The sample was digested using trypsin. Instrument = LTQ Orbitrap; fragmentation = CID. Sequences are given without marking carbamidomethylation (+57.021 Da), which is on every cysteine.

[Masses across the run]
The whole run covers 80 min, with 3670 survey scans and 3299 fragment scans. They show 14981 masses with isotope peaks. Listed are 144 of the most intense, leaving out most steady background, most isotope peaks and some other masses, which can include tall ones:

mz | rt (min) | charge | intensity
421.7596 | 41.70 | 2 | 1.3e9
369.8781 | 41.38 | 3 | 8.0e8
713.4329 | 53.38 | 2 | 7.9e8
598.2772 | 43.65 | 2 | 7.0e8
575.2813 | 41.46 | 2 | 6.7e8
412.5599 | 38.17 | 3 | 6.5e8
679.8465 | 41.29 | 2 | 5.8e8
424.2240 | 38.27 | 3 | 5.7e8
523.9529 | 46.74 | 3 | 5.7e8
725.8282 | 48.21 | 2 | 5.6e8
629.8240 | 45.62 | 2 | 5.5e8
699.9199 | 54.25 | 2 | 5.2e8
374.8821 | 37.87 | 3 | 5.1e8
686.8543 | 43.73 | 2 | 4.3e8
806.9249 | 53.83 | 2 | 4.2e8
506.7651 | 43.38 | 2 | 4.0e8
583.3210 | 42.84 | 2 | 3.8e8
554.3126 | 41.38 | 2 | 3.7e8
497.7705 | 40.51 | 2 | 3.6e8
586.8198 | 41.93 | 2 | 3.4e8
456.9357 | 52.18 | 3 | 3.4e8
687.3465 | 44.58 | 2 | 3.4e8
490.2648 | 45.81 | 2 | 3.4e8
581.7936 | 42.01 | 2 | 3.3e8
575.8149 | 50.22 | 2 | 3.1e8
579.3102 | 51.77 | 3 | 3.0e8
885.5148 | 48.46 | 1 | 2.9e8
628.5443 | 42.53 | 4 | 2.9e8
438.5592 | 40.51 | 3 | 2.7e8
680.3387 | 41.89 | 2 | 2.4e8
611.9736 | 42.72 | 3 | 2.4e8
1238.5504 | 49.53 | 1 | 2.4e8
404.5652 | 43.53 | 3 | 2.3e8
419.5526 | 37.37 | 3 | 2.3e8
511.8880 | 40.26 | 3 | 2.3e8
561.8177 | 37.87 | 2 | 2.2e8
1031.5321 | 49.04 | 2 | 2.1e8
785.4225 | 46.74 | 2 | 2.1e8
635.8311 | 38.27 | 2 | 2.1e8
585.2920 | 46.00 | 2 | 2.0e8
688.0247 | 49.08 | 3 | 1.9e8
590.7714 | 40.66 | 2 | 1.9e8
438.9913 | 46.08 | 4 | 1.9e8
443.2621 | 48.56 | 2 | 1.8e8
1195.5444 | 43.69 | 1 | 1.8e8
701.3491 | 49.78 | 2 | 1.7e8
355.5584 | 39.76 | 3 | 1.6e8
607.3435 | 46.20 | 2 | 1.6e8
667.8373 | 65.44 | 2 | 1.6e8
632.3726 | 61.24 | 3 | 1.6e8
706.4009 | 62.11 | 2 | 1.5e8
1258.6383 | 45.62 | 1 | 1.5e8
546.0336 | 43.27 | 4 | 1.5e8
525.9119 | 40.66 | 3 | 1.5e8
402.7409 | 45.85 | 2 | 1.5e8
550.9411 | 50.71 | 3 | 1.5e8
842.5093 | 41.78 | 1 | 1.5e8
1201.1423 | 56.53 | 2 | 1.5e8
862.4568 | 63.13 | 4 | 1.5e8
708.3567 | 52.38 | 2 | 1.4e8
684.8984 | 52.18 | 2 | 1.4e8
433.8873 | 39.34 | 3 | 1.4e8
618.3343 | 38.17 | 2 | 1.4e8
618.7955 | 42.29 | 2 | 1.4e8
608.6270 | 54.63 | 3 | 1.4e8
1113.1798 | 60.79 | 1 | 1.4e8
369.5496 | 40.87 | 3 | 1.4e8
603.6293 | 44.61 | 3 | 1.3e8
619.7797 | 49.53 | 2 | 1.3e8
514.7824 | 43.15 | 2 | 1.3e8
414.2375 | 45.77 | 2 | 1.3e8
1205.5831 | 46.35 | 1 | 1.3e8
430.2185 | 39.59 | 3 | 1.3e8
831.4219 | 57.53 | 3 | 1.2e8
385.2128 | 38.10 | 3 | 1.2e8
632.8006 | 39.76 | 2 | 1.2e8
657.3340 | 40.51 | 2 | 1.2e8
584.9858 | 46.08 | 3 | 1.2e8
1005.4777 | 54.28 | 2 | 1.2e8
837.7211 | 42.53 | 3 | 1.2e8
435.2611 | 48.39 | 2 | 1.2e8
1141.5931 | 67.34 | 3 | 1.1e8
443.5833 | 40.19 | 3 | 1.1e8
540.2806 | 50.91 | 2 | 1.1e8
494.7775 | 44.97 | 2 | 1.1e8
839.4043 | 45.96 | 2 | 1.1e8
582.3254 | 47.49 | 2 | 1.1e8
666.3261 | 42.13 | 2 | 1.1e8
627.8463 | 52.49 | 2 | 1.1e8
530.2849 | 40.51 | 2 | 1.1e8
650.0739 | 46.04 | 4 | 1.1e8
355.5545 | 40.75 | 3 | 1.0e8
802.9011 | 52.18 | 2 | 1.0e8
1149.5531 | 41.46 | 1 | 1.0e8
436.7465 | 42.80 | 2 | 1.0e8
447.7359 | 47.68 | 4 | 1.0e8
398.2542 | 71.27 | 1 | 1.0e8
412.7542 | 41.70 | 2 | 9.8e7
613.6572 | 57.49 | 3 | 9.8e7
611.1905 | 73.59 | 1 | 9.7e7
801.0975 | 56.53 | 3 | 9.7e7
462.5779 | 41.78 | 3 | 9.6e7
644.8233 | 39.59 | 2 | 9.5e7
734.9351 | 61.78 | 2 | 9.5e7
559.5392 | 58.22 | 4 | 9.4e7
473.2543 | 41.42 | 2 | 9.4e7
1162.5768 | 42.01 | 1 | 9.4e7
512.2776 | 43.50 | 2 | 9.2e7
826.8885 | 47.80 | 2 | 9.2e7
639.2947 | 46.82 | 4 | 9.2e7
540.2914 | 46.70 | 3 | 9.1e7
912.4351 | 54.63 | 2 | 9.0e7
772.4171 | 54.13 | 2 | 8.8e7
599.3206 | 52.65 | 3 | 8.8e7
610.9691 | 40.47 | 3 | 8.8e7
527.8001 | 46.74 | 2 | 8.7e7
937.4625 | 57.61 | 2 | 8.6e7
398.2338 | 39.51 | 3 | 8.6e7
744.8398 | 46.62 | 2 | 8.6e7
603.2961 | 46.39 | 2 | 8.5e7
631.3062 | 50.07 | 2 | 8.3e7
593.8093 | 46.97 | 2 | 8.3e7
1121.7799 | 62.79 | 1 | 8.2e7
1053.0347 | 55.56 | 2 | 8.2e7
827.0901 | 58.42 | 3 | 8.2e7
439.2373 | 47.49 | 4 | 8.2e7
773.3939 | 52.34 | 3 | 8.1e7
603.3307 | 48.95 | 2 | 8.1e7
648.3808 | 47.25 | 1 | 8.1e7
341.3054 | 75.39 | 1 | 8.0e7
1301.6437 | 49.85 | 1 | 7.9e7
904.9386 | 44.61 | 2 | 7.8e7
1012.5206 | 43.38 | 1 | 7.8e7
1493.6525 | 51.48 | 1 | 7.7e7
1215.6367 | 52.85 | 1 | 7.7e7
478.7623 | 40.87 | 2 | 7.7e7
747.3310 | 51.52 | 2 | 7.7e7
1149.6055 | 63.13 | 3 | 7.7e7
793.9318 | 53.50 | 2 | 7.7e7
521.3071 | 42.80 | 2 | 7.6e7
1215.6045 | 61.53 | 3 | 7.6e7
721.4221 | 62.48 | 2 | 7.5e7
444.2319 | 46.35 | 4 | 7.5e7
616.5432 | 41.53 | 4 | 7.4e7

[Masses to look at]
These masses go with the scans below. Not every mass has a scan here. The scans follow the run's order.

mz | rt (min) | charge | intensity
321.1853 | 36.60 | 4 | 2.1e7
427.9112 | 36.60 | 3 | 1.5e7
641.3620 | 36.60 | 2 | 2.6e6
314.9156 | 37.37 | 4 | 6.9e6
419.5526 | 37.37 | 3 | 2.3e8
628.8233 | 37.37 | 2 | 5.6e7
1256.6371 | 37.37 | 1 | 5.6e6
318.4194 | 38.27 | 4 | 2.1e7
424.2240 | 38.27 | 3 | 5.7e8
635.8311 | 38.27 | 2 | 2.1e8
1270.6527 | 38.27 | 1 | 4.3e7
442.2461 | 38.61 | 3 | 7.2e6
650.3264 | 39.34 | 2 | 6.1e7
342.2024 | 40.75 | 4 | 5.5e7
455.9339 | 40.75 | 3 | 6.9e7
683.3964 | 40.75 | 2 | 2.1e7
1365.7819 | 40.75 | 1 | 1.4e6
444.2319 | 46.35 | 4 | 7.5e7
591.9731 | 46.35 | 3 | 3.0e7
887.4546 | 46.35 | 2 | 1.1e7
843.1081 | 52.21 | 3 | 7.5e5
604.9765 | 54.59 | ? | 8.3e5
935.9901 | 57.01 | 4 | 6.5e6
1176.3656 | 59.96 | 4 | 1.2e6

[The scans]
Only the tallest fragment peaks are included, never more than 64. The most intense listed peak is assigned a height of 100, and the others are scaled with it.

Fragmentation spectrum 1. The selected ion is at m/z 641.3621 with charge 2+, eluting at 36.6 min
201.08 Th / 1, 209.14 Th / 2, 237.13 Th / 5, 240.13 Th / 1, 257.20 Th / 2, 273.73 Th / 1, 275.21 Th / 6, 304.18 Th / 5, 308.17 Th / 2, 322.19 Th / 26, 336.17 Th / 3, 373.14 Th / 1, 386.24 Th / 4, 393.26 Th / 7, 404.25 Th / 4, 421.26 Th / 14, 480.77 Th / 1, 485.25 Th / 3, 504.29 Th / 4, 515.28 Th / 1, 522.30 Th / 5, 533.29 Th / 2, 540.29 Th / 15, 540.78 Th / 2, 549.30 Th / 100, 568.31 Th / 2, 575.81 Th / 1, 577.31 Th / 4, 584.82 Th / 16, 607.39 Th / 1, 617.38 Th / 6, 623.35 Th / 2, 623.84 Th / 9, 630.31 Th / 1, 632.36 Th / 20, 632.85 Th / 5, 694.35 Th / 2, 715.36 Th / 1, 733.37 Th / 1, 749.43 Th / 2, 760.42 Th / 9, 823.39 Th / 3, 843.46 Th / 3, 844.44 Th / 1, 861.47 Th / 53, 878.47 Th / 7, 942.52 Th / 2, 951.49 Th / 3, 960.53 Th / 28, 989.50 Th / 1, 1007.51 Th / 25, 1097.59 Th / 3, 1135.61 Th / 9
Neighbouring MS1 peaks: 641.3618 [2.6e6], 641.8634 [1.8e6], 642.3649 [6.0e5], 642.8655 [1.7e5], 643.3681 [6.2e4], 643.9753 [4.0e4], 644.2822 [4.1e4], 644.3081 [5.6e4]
Explained peaks: y(2) +KK (275.21); y(3) +E (404.25); y(4) +E (533.29); y(6) +LN (760.42); y(7) +T (861.47); y(8) +V (960.53); y(8)^2 (480.77); y(9) +H (1097.59); y(9)^2 (549.30); y(10)^2 +A (584.82); b(3) +IAH (322.19); b(4) +V (421.26); b(5) +T (522.30); b(7) +LN (749.43); b(8) +E (878.47); b(9) +E (1007.51); b(10) +K (1135.61); b(10)^2 (568.31); y(2)-H2O (257.20); y(3)-H2O (386.24); y(4)-H2O (515.28); y(5)-NH3 (630.31); y(7)-H2O (843.46); y(7)-NH3 (844.44); y(8)-H2O (942.52); y(9)-H2O^2 (540.29); y(10)-H2O^2 (575.81); b(3)-H2O (304.18); b(5)-H2O (504.29); b(6)-H2O (617.38); b(9)-H2O (989.50); a(4) (393.26); parent-H2O^2 (632.36); parent-NH3^2 (632.85); internal HV-CO (209.14); internal HV (237.13); internal AHV (308.17); internal NEE (373.14)
Top candidate: IAHVTLNEEKK 99%

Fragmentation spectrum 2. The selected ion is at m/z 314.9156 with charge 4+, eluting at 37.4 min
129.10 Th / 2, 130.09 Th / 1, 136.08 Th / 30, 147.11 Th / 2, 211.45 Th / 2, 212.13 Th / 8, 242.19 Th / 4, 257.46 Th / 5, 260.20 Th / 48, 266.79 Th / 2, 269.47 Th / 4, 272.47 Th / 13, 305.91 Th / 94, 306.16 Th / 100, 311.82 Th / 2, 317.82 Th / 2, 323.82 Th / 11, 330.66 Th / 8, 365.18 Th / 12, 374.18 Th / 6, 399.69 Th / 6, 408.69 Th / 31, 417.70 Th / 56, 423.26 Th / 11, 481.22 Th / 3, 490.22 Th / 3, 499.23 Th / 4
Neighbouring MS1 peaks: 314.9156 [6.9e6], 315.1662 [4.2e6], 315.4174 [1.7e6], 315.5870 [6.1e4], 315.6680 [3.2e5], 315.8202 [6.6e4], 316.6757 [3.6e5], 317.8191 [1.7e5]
Explained peaks: y(1) +K (147.11); y(2) +I (260.20); y(3) +Y (423.26); y(3)^2 (212.13); b(6)^2 (330.66); b(7)^2 +S (374.18); b(8)^2 +S (417.70); b(9)^2 +Y (499.23); y(1)-H2O (129.10); y(1)-NH3 (130.09); y(2)-H2O (242.19); b(7)-H2O^2 (365.18); b(8)-H2O^2 (408.69); imm. Y (136.08)
Top candidate: THHNAVSSYIK 99%

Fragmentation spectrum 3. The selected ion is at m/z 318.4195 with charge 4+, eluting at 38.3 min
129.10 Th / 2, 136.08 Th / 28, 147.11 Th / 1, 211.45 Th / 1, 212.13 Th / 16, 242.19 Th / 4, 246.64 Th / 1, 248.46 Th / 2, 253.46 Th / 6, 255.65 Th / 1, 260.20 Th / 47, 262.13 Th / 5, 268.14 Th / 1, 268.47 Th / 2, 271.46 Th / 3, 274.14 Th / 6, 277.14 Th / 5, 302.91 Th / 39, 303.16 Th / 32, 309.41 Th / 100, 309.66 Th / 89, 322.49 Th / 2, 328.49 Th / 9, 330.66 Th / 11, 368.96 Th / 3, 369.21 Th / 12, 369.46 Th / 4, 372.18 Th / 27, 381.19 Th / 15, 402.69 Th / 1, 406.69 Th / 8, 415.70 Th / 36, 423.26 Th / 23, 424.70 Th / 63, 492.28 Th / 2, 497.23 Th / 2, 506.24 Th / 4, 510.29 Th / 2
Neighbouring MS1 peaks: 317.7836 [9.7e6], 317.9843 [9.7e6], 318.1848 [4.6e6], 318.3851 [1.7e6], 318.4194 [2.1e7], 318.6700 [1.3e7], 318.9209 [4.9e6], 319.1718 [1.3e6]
Explained peaks: y(1) +K (147.11); y(2) +L (260.20); y(3) +Y (423.26); y(3)^2 (212.13); y(4) +S (510.29); y(4)^2 (255.65); b(6)^2 (330.66); b(7)^2 +T (381.19); b(8)^2 +S (424.70); b(9)^2 +Y (506.24); y(1)-H2O (129.10); y(2)-H2O (242.19); y(4)-H2O (492.28); y(4)-H2O^2 (246.64); b(7)-H2O^2 (372.18); b(8)-H2O^2 (415.70); b(9)-H2O^2 (497.23); imm. Y (136.08)
Top candidate: THHNAVTSYLK 99%

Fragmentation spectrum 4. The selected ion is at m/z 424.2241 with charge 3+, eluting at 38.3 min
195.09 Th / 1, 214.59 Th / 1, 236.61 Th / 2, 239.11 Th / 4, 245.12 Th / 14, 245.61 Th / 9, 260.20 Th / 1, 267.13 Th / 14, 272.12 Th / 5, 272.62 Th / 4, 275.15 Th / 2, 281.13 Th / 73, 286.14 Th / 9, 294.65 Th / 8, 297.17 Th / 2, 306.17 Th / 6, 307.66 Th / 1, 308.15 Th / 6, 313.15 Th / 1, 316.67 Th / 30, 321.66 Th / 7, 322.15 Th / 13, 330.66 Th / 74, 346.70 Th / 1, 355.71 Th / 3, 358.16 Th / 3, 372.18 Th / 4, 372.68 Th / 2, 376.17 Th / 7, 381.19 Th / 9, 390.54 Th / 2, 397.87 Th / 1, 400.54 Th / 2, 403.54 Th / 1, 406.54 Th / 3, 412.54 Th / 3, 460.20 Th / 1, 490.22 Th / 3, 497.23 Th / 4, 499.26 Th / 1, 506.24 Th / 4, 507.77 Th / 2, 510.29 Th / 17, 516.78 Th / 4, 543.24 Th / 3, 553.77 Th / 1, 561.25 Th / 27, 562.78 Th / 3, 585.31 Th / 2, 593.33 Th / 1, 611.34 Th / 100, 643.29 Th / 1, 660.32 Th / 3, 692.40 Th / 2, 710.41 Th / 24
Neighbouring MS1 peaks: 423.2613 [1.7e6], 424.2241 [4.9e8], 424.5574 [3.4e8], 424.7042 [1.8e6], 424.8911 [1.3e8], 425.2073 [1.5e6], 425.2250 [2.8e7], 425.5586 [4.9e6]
Same neutral mass as scan 3, at another charge and at about the same time. Recurring here: that scan's b(6)^2, b(7)^2, b(9)^2, y(2) and y(4).
Explained peaks: y(2) +LK (260.20); y(4) +SY (510.29); y(5) +T (611.34); y(5)^2 (306.17); y(6) +V (710.41); y(6)^2 (355.71); y(9)^2 +HNA (516.78); y(10)^2 +H (585.31); y(10)^3 (390.54); b(2) +TH (239.11); b(3) +H (376.17); b(4) +N (490.22); b(4)^2 (245.61); b(5) +A (561.25); b(5)^2 (281.13); b(6) +V (660.32); b(6)^2 (330.66); b(7)^2 +T (381.19); b(9)^2 +SY (506.24); b(10)^2 +L (562.78); y(5)-H2O (593.33); y(5)-H2O^2 (297.17); y(6)-H2O (692.40); y(6)-H2O^2 (346.70); y(9)-H2O^2 (507.77); b(3)-H2O (358.16); b(4)-H2O^2 (236.61); b(5)-H2O (543.24); b(5)-H2O^2 (272.12); b(5)-NH3^2 (272.62); b(6)-NH3 (643.29); b(6)-H2O^2 (321.66); b(6)-NH3^2 (322.15); b(7)-H2O^2 (372.18); b(7)-NH3^2 (372.68); b(9)-H2O^2 (497.23); b(10)-H2O^2 (553.77); internal HHNA (460.20)
Top candidate: THHNAVTSYLK 99%

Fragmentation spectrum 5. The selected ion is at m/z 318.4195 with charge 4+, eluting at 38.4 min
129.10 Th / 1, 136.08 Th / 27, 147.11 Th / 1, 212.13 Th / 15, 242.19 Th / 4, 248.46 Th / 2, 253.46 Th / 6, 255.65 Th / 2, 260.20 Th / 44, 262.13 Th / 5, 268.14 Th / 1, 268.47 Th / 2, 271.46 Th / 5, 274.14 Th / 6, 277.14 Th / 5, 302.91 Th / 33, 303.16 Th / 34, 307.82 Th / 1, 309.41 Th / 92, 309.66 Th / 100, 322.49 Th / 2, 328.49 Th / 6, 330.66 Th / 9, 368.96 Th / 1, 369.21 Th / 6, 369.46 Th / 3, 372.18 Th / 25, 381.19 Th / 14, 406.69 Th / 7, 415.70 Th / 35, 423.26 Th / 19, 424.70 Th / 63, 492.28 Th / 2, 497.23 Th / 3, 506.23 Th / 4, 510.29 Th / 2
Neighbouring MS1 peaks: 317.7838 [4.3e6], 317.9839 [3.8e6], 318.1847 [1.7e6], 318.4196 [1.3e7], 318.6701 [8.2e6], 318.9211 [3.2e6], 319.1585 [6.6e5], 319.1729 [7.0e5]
Same precursor as scan 3 and at about the same time. Shared peaks include that scan's b(8)^2, b(9)^2, y(1), y(2), y(3), y(3)^2, y(4) and y(4)^2.
Explained peaks: y(1) +K (147.11); y(2) +L (260.20); y(3) +Y (423.26); y(3)^2 (212.13); y(4) +S (510.29); y(4)^2 (255.65); b(6)^2 (330.66); b(7)^2 +T (381.19); b(8)^2 +S (424.70); b(9)^2 +Y (506.23); y(1)-H2O (129.10); y(2)-H2O (242.19); y(4)-H2O (492.28); b(7)-H2O^2 (372.18); b(8)-H2O^2 (415.70); b(9)-H2O^2 (497.23); imm. Y (136.08)
Top candidate: THHNAVTSYLK 99%

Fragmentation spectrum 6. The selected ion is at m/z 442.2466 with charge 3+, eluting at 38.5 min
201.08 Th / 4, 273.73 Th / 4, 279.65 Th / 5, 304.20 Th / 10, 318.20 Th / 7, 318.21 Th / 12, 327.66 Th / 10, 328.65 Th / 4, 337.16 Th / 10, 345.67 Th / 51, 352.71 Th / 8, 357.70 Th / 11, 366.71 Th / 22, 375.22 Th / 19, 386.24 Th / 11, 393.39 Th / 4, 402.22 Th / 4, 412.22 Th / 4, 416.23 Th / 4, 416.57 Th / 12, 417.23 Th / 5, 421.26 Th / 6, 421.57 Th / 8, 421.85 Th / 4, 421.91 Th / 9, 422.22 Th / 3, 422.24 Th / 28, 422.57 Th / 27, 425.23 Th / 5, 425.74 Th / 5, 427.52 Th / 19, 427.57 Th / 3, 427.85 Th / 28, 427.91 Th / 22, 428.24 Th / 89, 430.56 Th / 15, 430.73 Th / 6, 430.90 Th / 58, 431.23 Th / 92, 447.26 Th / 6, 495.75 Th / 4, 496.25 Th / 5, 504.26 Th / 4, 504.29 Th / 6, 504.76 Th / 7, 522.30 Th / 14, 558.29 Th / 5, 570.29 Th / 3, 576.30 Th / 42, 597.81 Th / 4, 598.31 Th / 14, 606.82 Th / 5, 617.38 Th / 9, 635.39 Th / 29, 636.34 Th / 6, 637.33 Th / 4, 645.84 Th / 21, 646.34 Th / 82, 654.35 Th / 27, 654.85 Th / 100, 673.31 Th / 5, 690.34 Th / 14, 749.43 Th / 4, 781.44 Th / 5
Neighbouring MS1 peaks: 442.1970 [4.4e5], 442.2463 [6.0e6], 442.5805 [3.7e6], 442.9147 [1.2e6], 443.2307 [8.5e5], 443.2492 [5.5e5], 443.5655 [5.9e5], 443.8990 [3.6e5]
Against scan 1, this peptide measures about 43.01 Da heavier. Recurring here: scan 1's b(4), b(5) and b(7). Shifted by that mass: scan 1's y(2) to 318.21, y(3) to 447.26, y(4) to 576.30.
Explained peaks: y(2) +K[Carbamyl]K (318.21); y(3) +E (447.26); y(4) +E (576.30); y(5) +N (690.34); y(5)^2 (345.67); y(6)^2 +L (402.22); b(4) (421.26); b(5) +T (522.30); b(6) +L (635.39); b(6)^2 (318.20); b(7) +N (749.43); b(7)^2 (375.22); b(9)^2 +EE (504.26); y(4)-H2O (558.29); y(4)-H2O^2 (279.65); y(5)-NH3 (673.31); y(5)-NH3^2 (337.16); y(10)-NH3^2 (597.81); b(5)-H2O (504.29); b(6)-H2O (617.38); b(7)-NH3^2 (366.71); b(8)-H2O^2 (430.73); b(8)-NH3^2 (431.23); b(9)-NH3^2 (495.75)
Top candidate: IAHVTLNEEK[Carbamyl]K 50% or IAHVTLNEEKK[Carbamyl] 40%
Localization is not certain.

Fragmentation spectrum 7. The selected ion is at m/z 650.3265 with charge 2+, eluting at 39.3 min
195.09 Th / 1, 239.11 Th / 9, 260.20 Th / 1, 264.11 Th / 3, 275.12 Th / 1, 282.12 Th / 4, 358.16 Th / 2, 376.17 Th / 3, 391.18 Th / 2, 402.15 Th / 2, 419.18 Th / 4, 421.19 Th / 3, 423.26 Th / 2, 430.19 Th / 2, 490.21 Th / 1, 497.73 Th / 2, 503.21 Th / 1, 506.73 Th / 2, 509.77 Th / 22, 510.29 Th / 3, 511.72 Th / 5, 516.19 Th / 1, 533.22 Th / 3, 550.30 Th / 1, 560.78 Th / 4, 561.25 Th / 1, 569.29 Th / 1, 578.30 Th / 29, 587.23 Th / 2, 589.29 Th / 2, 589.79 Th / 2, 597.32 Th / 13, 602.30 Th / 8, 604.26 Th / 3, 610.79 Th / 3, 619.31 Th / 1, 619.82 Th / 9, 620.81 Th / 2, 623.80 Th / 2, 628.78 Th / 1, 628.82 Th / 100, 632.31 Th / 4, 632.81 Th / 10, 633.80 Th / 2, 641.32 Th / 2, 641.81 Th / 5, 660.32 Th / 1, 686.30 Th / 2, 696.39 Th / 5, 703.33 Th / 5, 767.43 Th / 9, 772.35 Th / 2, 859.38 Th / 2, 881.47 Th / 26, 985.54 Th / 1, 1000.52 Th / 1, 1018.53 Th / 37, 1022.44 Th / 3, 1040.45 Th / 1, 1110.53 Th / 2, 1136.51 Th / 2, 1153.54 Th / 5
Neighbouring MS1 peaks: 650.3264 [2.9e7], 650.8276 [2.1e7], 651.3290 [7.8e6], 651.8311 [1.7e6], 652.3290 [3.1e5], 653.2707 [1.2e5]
Explained peaks: y(2) +IK (260.20); y(3) +Y (423.26); y(4) +S (510.29); y(5) +S (597.32); y(6) +V (696.39); y(7) +A (767.43); y(8) +N (881.47); y(9) +H (1018.53); y(9)^2 (509.77); y(10)^2 +H (578.30); b(2) +[Carbamyl]-TH (282.12); b(3) +H (419.18); b(4) +N (533.22); b(5) +A (604.26); b(6) +V (703.33); b(9) +SSY (1040.45); b(10) +I (1153.54); y(9)-H2O (1000.52); y(10)-H2O^2 (569.29); b(2)-H2O (264.11); b(4)-NH3 (516.19); b(5)-NH3 (587.23); b(6)-NH3 (686.30); b(7)-H2O (772.35); b(8)-H2O (859.38); b(8)-H2O^2 (430.19); b(9)-H2O (1022.44); b(9)-H2O^2 (511.72); b(10)-NH3 (1136.51); a(3) (391.18); parent-H2O^2 (641.32); parent-NH3^2 (641.81); internal HH (275.12)
Top candidate: [Carbamyl]-THHNAVSSYIK 75%

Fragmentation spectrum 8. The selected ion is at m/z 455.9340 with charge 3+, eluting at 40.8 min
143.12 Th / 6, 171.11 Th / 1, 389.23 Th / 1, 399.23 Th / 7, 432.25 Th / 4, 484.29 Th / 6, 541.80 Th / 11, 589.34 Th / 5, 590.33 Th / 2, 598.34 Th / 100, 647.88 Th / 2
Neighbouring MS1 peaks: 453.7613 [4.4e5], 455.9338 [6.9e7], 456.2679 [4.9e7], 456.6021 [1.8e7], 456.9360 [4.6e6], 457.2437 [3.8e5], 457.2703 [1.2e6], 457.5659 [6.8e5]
Explained peaks: y(8)^2 (484.29); y(9)^2 +D (541.80); y(10)^2 +L (598.34); y(10)^3 (399.23); y(11)^2 +V (647.88); y(11)^3 (432.25); b(2) +AV (171.11); b(7)^2 (389.23); a(2) (143.12)
Top candidate: AVLDKLHNLNTK 90%

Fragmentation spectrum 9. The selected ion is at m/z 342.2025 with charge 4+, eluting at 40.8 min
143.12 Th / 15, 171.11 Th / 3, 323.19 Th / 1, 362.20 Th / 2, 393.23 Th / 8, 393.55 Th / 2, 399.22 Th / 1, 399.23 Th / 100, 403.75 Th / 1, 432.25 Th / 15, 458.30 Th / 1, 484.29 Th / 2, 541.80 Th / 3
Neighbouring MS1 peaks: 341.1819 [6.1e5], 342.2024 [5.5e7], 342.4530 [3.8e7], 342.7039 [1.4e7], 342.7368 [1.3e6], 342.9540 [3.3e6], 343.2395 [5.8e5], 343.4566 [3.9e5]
The same neutral mass as scan 8, at another charge and at about the same time. Recurring here: scan 8's b(2), y(8)^2, y(9)^2, y(10)^3 and y(11)^3.
Explained peaks: y(3) +NTK (362.20); y(8)^2 (484.29); y(8)^3 (323.19); y(9)^2 +D (541.80); y(10)^3 +L (399.23); y(11)^3 +V (432.25); b(2) +AV (171.11); a(2) (143.12)
Top candidate: AVLDKLHNLNTK 90%

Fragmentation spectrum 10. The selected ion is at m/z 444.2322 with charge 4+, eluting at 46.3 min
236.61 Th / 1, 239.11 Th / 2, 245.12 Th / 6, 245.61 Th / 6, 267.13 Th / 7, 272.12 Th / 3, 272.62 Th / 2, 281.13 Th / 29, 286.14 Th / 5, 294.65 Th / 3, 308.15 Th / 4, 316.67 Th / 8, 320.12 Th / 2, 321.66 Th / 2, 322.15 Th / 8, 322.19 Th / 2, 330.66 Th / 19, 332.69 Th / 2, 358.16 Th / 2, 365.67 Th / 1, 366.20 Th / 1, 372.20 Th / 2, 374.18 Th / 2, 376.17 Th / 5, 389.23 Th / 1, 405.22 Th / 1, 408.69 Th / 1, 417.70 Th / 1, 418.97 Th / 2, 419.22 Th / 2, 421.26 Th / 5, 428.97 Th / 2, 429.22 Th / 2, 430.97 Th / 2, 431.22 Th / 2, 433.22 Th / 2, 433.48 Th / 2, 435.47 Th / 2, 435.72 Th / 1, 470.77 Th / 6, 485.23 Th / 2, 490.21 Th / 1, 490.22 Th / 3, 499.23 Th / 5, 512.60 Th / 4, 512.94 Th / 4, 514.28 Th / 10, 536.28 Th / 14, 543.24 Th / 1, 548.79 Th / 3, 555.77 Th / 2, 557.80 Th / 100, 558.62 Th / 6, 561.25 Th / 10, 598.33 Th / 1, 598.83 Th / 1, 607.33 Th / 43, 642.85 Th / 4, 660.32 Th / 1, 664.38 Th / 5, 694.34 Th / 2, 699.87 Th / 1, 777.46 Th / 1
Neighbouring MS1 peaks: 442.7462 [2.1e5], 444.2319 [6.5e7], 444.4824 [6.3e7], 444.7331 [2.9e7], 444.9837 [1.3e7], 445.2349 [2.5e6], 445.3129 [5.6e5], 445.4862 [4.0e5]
Relative to scan 2, the neutral mass is about 517.27 Da heavier. Shared peaks include scan 2's b(6)^2, b(7)^2, b(8)^2 and b(9)^2. Moved by the same mass, divided by the ion's charge: scan 2's y(1) to 664.38 (y(5) here), y(2) to 777.46 (y(6) here), y(3)^2 to 470.77 (y(7)^2 here).
Explained peaks: y(2) +FR (322.19); y(3) +V (421.26); y(4) +D (536.28); y(5) +K (664.38); y(5)^2 (332.69); y(6) +I (777.46); y(6)^2 (389.23); y(7)^2 +Y (470.77); y(8)^2 +S (514.28); y(9)^2 +S (557.80); y(9)^3 (372.20); y(10)^2 +V (607.33); y(10)^3 (405.22); y(11)^2 +A (642.85); y(12)^2 +N (699.87); y(13)^3 +H (512.60); y(14)^4 +H (418.97); b(2) +TH (239.11); b(3) +H (376.17); b(4) +N (490.21); b(4)^2 (245.61); b(5) +A (561.25); b(5)^2 (281.13); b(6) +V (660.32); b(6)^2 (330.66); b(7)^2 +S (374.18); b(8)^2 +S (417.70); b(9)^2 +Y (499.23); b(10)^2 +I (555.77); y(9)-H2O^2 (548.79); y(10)-H2O^2 (598.33); b(3)-H2O (358.16); b(4)-H2O^2 (236.61); b(5)-H2O (543.24); b(5)-H2O^2 (272.12); b(5)-NH3^2 (272.62); b(6)-H2O^2 (321.66); b(6)-NH3^2 (322.15); b(7)-NH3^2 (365.67); b(8)-H2O^2 (408.69); b(9)-H2O^2 (490.22); y(14)^4+i (419.22); y(13)^3+i (512.94); y(10)-H2O^2+i (598.83)
Top candidate: THHNAVSSYIKDVFR 99%

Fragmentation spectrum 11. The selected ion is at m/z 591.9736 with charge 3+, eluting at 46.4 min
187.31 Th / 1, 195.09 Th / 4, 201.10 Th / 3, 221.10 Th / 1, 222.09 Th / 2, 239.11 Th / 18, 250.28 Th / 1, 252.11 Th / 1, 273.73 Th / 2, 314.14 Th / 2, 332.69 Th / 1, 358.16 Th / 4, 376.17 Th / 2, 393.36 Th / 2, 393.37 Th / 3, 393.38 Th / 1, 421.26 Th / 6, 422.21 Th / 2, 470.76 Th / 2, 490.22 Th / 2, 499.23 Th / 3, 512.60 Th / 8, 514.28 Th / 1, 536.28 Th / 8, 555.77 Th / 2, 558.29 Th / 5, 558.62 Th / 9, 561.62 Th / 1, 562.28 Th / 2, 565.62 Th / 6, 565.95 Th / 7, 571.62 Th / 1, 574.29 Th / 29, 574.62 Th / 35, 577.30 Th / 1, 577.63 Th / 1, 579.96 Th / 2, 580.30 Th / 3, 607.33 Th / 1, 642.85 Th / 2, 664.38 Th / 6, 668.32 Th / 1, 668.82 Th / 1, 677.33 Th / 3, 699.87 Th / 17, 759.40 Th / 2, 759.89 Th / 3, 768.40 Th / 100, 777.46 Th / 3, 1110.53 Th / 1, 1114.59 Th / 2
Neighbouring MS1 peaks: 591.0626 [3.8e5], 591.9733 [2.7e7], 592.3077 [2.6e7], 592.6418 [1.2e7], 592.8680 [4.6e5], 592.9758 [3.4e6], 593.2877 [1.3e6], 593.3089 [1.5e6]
The same neutral mass as scan 10, at another charge and at about the same time. Shared peaks include that scan's y(5)^2, y(6), y(7)^2, y(8)^2, y(10)^2, y(11)^2, y(12)^2 and y(13)^3.
Explained peaks: y(3) +VFR (421.26); y(4) +D (536.28); y(5) +K (664.38); y(5)^2 (332.69); y(6) +I (777.46); y(7)^2 +Y (470.76); y(8)^2 +S (514.28); y(9) +S (1114.59); y(10)^2 +V (607.33); y(11)^2 +A (642.85); y(12)^2 +N (699.87); y(13)^2 +H (768.40); y(13)^3 (512.60); y(14)^3 +H (558.29); b(2) +TH (239.11); b(3) +H (376.17); b(9)^2 (499.23); b(10) +I (1110.53); b(10)^2 (555.77); b(12)^2 +KD (677.33); y(13)-H2O^2 (759.40); y(13)-NH3^2 (759.89); b(2)-H2O (221.10); b(3)-H2O (358.16); b(12)-H2O^2 (668.32); internal HN (252.11); internal HNAV (422.21); y(14)^3+i (558.62); b(12)-H2O^2+i (668.82)
Top candidate: THHNAVSSYIKDVFR 99%

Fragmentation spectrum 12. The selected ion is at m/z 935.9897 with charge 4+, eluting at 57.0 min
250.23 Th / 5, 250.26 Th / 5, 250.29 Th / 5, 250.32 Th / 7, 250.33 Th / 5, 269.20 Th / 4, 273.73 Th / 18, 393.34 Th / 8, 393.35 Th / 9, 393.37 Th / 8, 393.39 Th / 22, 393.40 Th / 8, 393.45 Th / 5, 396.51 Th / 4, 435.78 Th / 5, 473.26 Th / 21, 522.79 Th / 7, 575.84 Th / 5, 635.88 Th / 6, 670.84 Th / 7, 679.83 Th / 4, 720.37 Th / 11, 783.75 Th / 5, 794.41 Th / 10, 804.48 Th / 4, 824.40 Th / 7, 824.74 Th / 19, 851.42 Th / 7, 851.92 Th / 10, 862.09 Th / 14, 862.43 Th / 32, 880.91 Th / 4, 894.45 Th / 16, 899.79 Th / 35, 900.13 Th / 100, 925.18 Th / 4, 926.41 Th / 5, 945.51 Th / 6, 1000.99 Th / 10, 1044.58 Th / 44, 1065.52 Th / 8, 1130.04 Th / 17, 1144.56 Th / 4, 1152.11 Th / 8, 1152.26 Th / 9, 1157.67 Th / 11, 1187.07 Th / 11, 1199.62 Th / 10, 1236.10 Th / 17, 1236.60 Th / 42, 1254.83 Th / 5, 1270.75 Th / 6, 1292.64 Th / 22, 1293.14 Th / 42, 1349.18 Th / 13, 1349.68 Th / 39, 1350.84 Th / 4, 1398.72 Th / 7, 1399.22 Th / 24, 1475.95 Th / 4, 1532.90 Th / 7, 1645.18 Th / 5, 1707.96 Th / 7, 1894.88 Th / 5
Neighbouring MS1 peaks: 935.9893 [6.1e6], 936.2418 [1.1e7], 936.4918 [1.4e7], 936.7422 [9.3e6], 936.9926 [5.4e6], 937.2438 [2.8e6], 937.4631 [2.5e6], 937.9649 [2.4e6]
Explained peaks: y(9) (945.51); y(9)^2 (473.26); y(10) +V (1044.58); y(10)^2 (522.79); y(11) +I (1157.67); y(12) +L (1270.75); y(12)^2 (635.88); b(12)^2 (670.84); b(13)^2 +V (720.37); b(15)^2 +FD (851.42); b(18)^2 +GEL (1000.99); b(23)^2 (1236.10); b(24)^2 +L (1292.64); b(25)^2 +I (1349.18); b(26)^2 +V (1398.72); b(15)^2+i (851.92); b(23)^2+i (1236.60); b(24)^2+i (1293.14); b(25)^2+i (1349.68)
Top candidate: ALVQVVNCNGERVFDGELQEGGVLIVPQNFAVAAK 60%

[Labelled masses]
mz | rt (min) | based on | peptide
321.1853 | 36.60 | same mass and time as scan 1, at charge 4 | IAHVTLNEEKK
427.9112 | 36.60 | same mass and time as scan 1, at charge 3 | IAHVTLNEEKK
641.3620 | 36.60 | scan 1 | IAHVTLNEEKK
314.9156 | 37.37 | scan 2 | THHNAVSSYIK
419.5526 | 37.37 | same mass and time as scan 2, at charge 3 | THHNAVSSYIK
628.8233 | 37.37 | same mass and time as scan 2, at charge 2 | THHNAVSSYIK
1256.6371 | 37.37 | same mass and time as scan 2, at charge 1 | THHNAVSSYIK
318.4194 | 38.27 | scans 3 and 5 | THHNAVTSYLK
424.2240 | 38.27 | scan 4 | THHNAVTSYLK
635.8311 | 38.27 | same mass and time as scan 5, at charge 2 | THHNAVTSYLK
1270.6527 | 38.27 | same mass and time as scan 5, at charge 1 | THHNAVTSYLK
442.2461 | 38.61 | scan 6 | IAHVTLNEEK[Carbamyl]K (site uncertain)
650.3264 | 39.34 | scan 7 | [Carbamyl]-THHNAVSSYIK (uncertain)
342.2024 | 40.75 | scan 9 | AVLDKLHNLNTK
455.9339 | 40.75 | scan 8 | AVLDKLHNLNTK
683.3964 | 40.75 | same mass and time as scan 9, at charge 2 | AVLDKLHNLNTK
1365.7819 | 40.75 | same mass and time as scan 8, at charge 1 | AVLDKLHNLNTK
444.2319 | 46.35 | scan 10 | THHNAVSSYIKDVFR
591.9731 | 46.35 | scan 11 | THHNAVSSYIKDVFR
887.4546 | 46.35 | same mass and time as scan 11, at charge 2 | THHNAVSSYIKDVFR
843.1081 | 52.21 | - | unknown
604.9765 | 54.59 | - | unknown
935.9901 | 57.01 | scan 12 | ALVQVVNCNGERVFDGELQEGGVLIVPQNFAVAAK (uncertain)
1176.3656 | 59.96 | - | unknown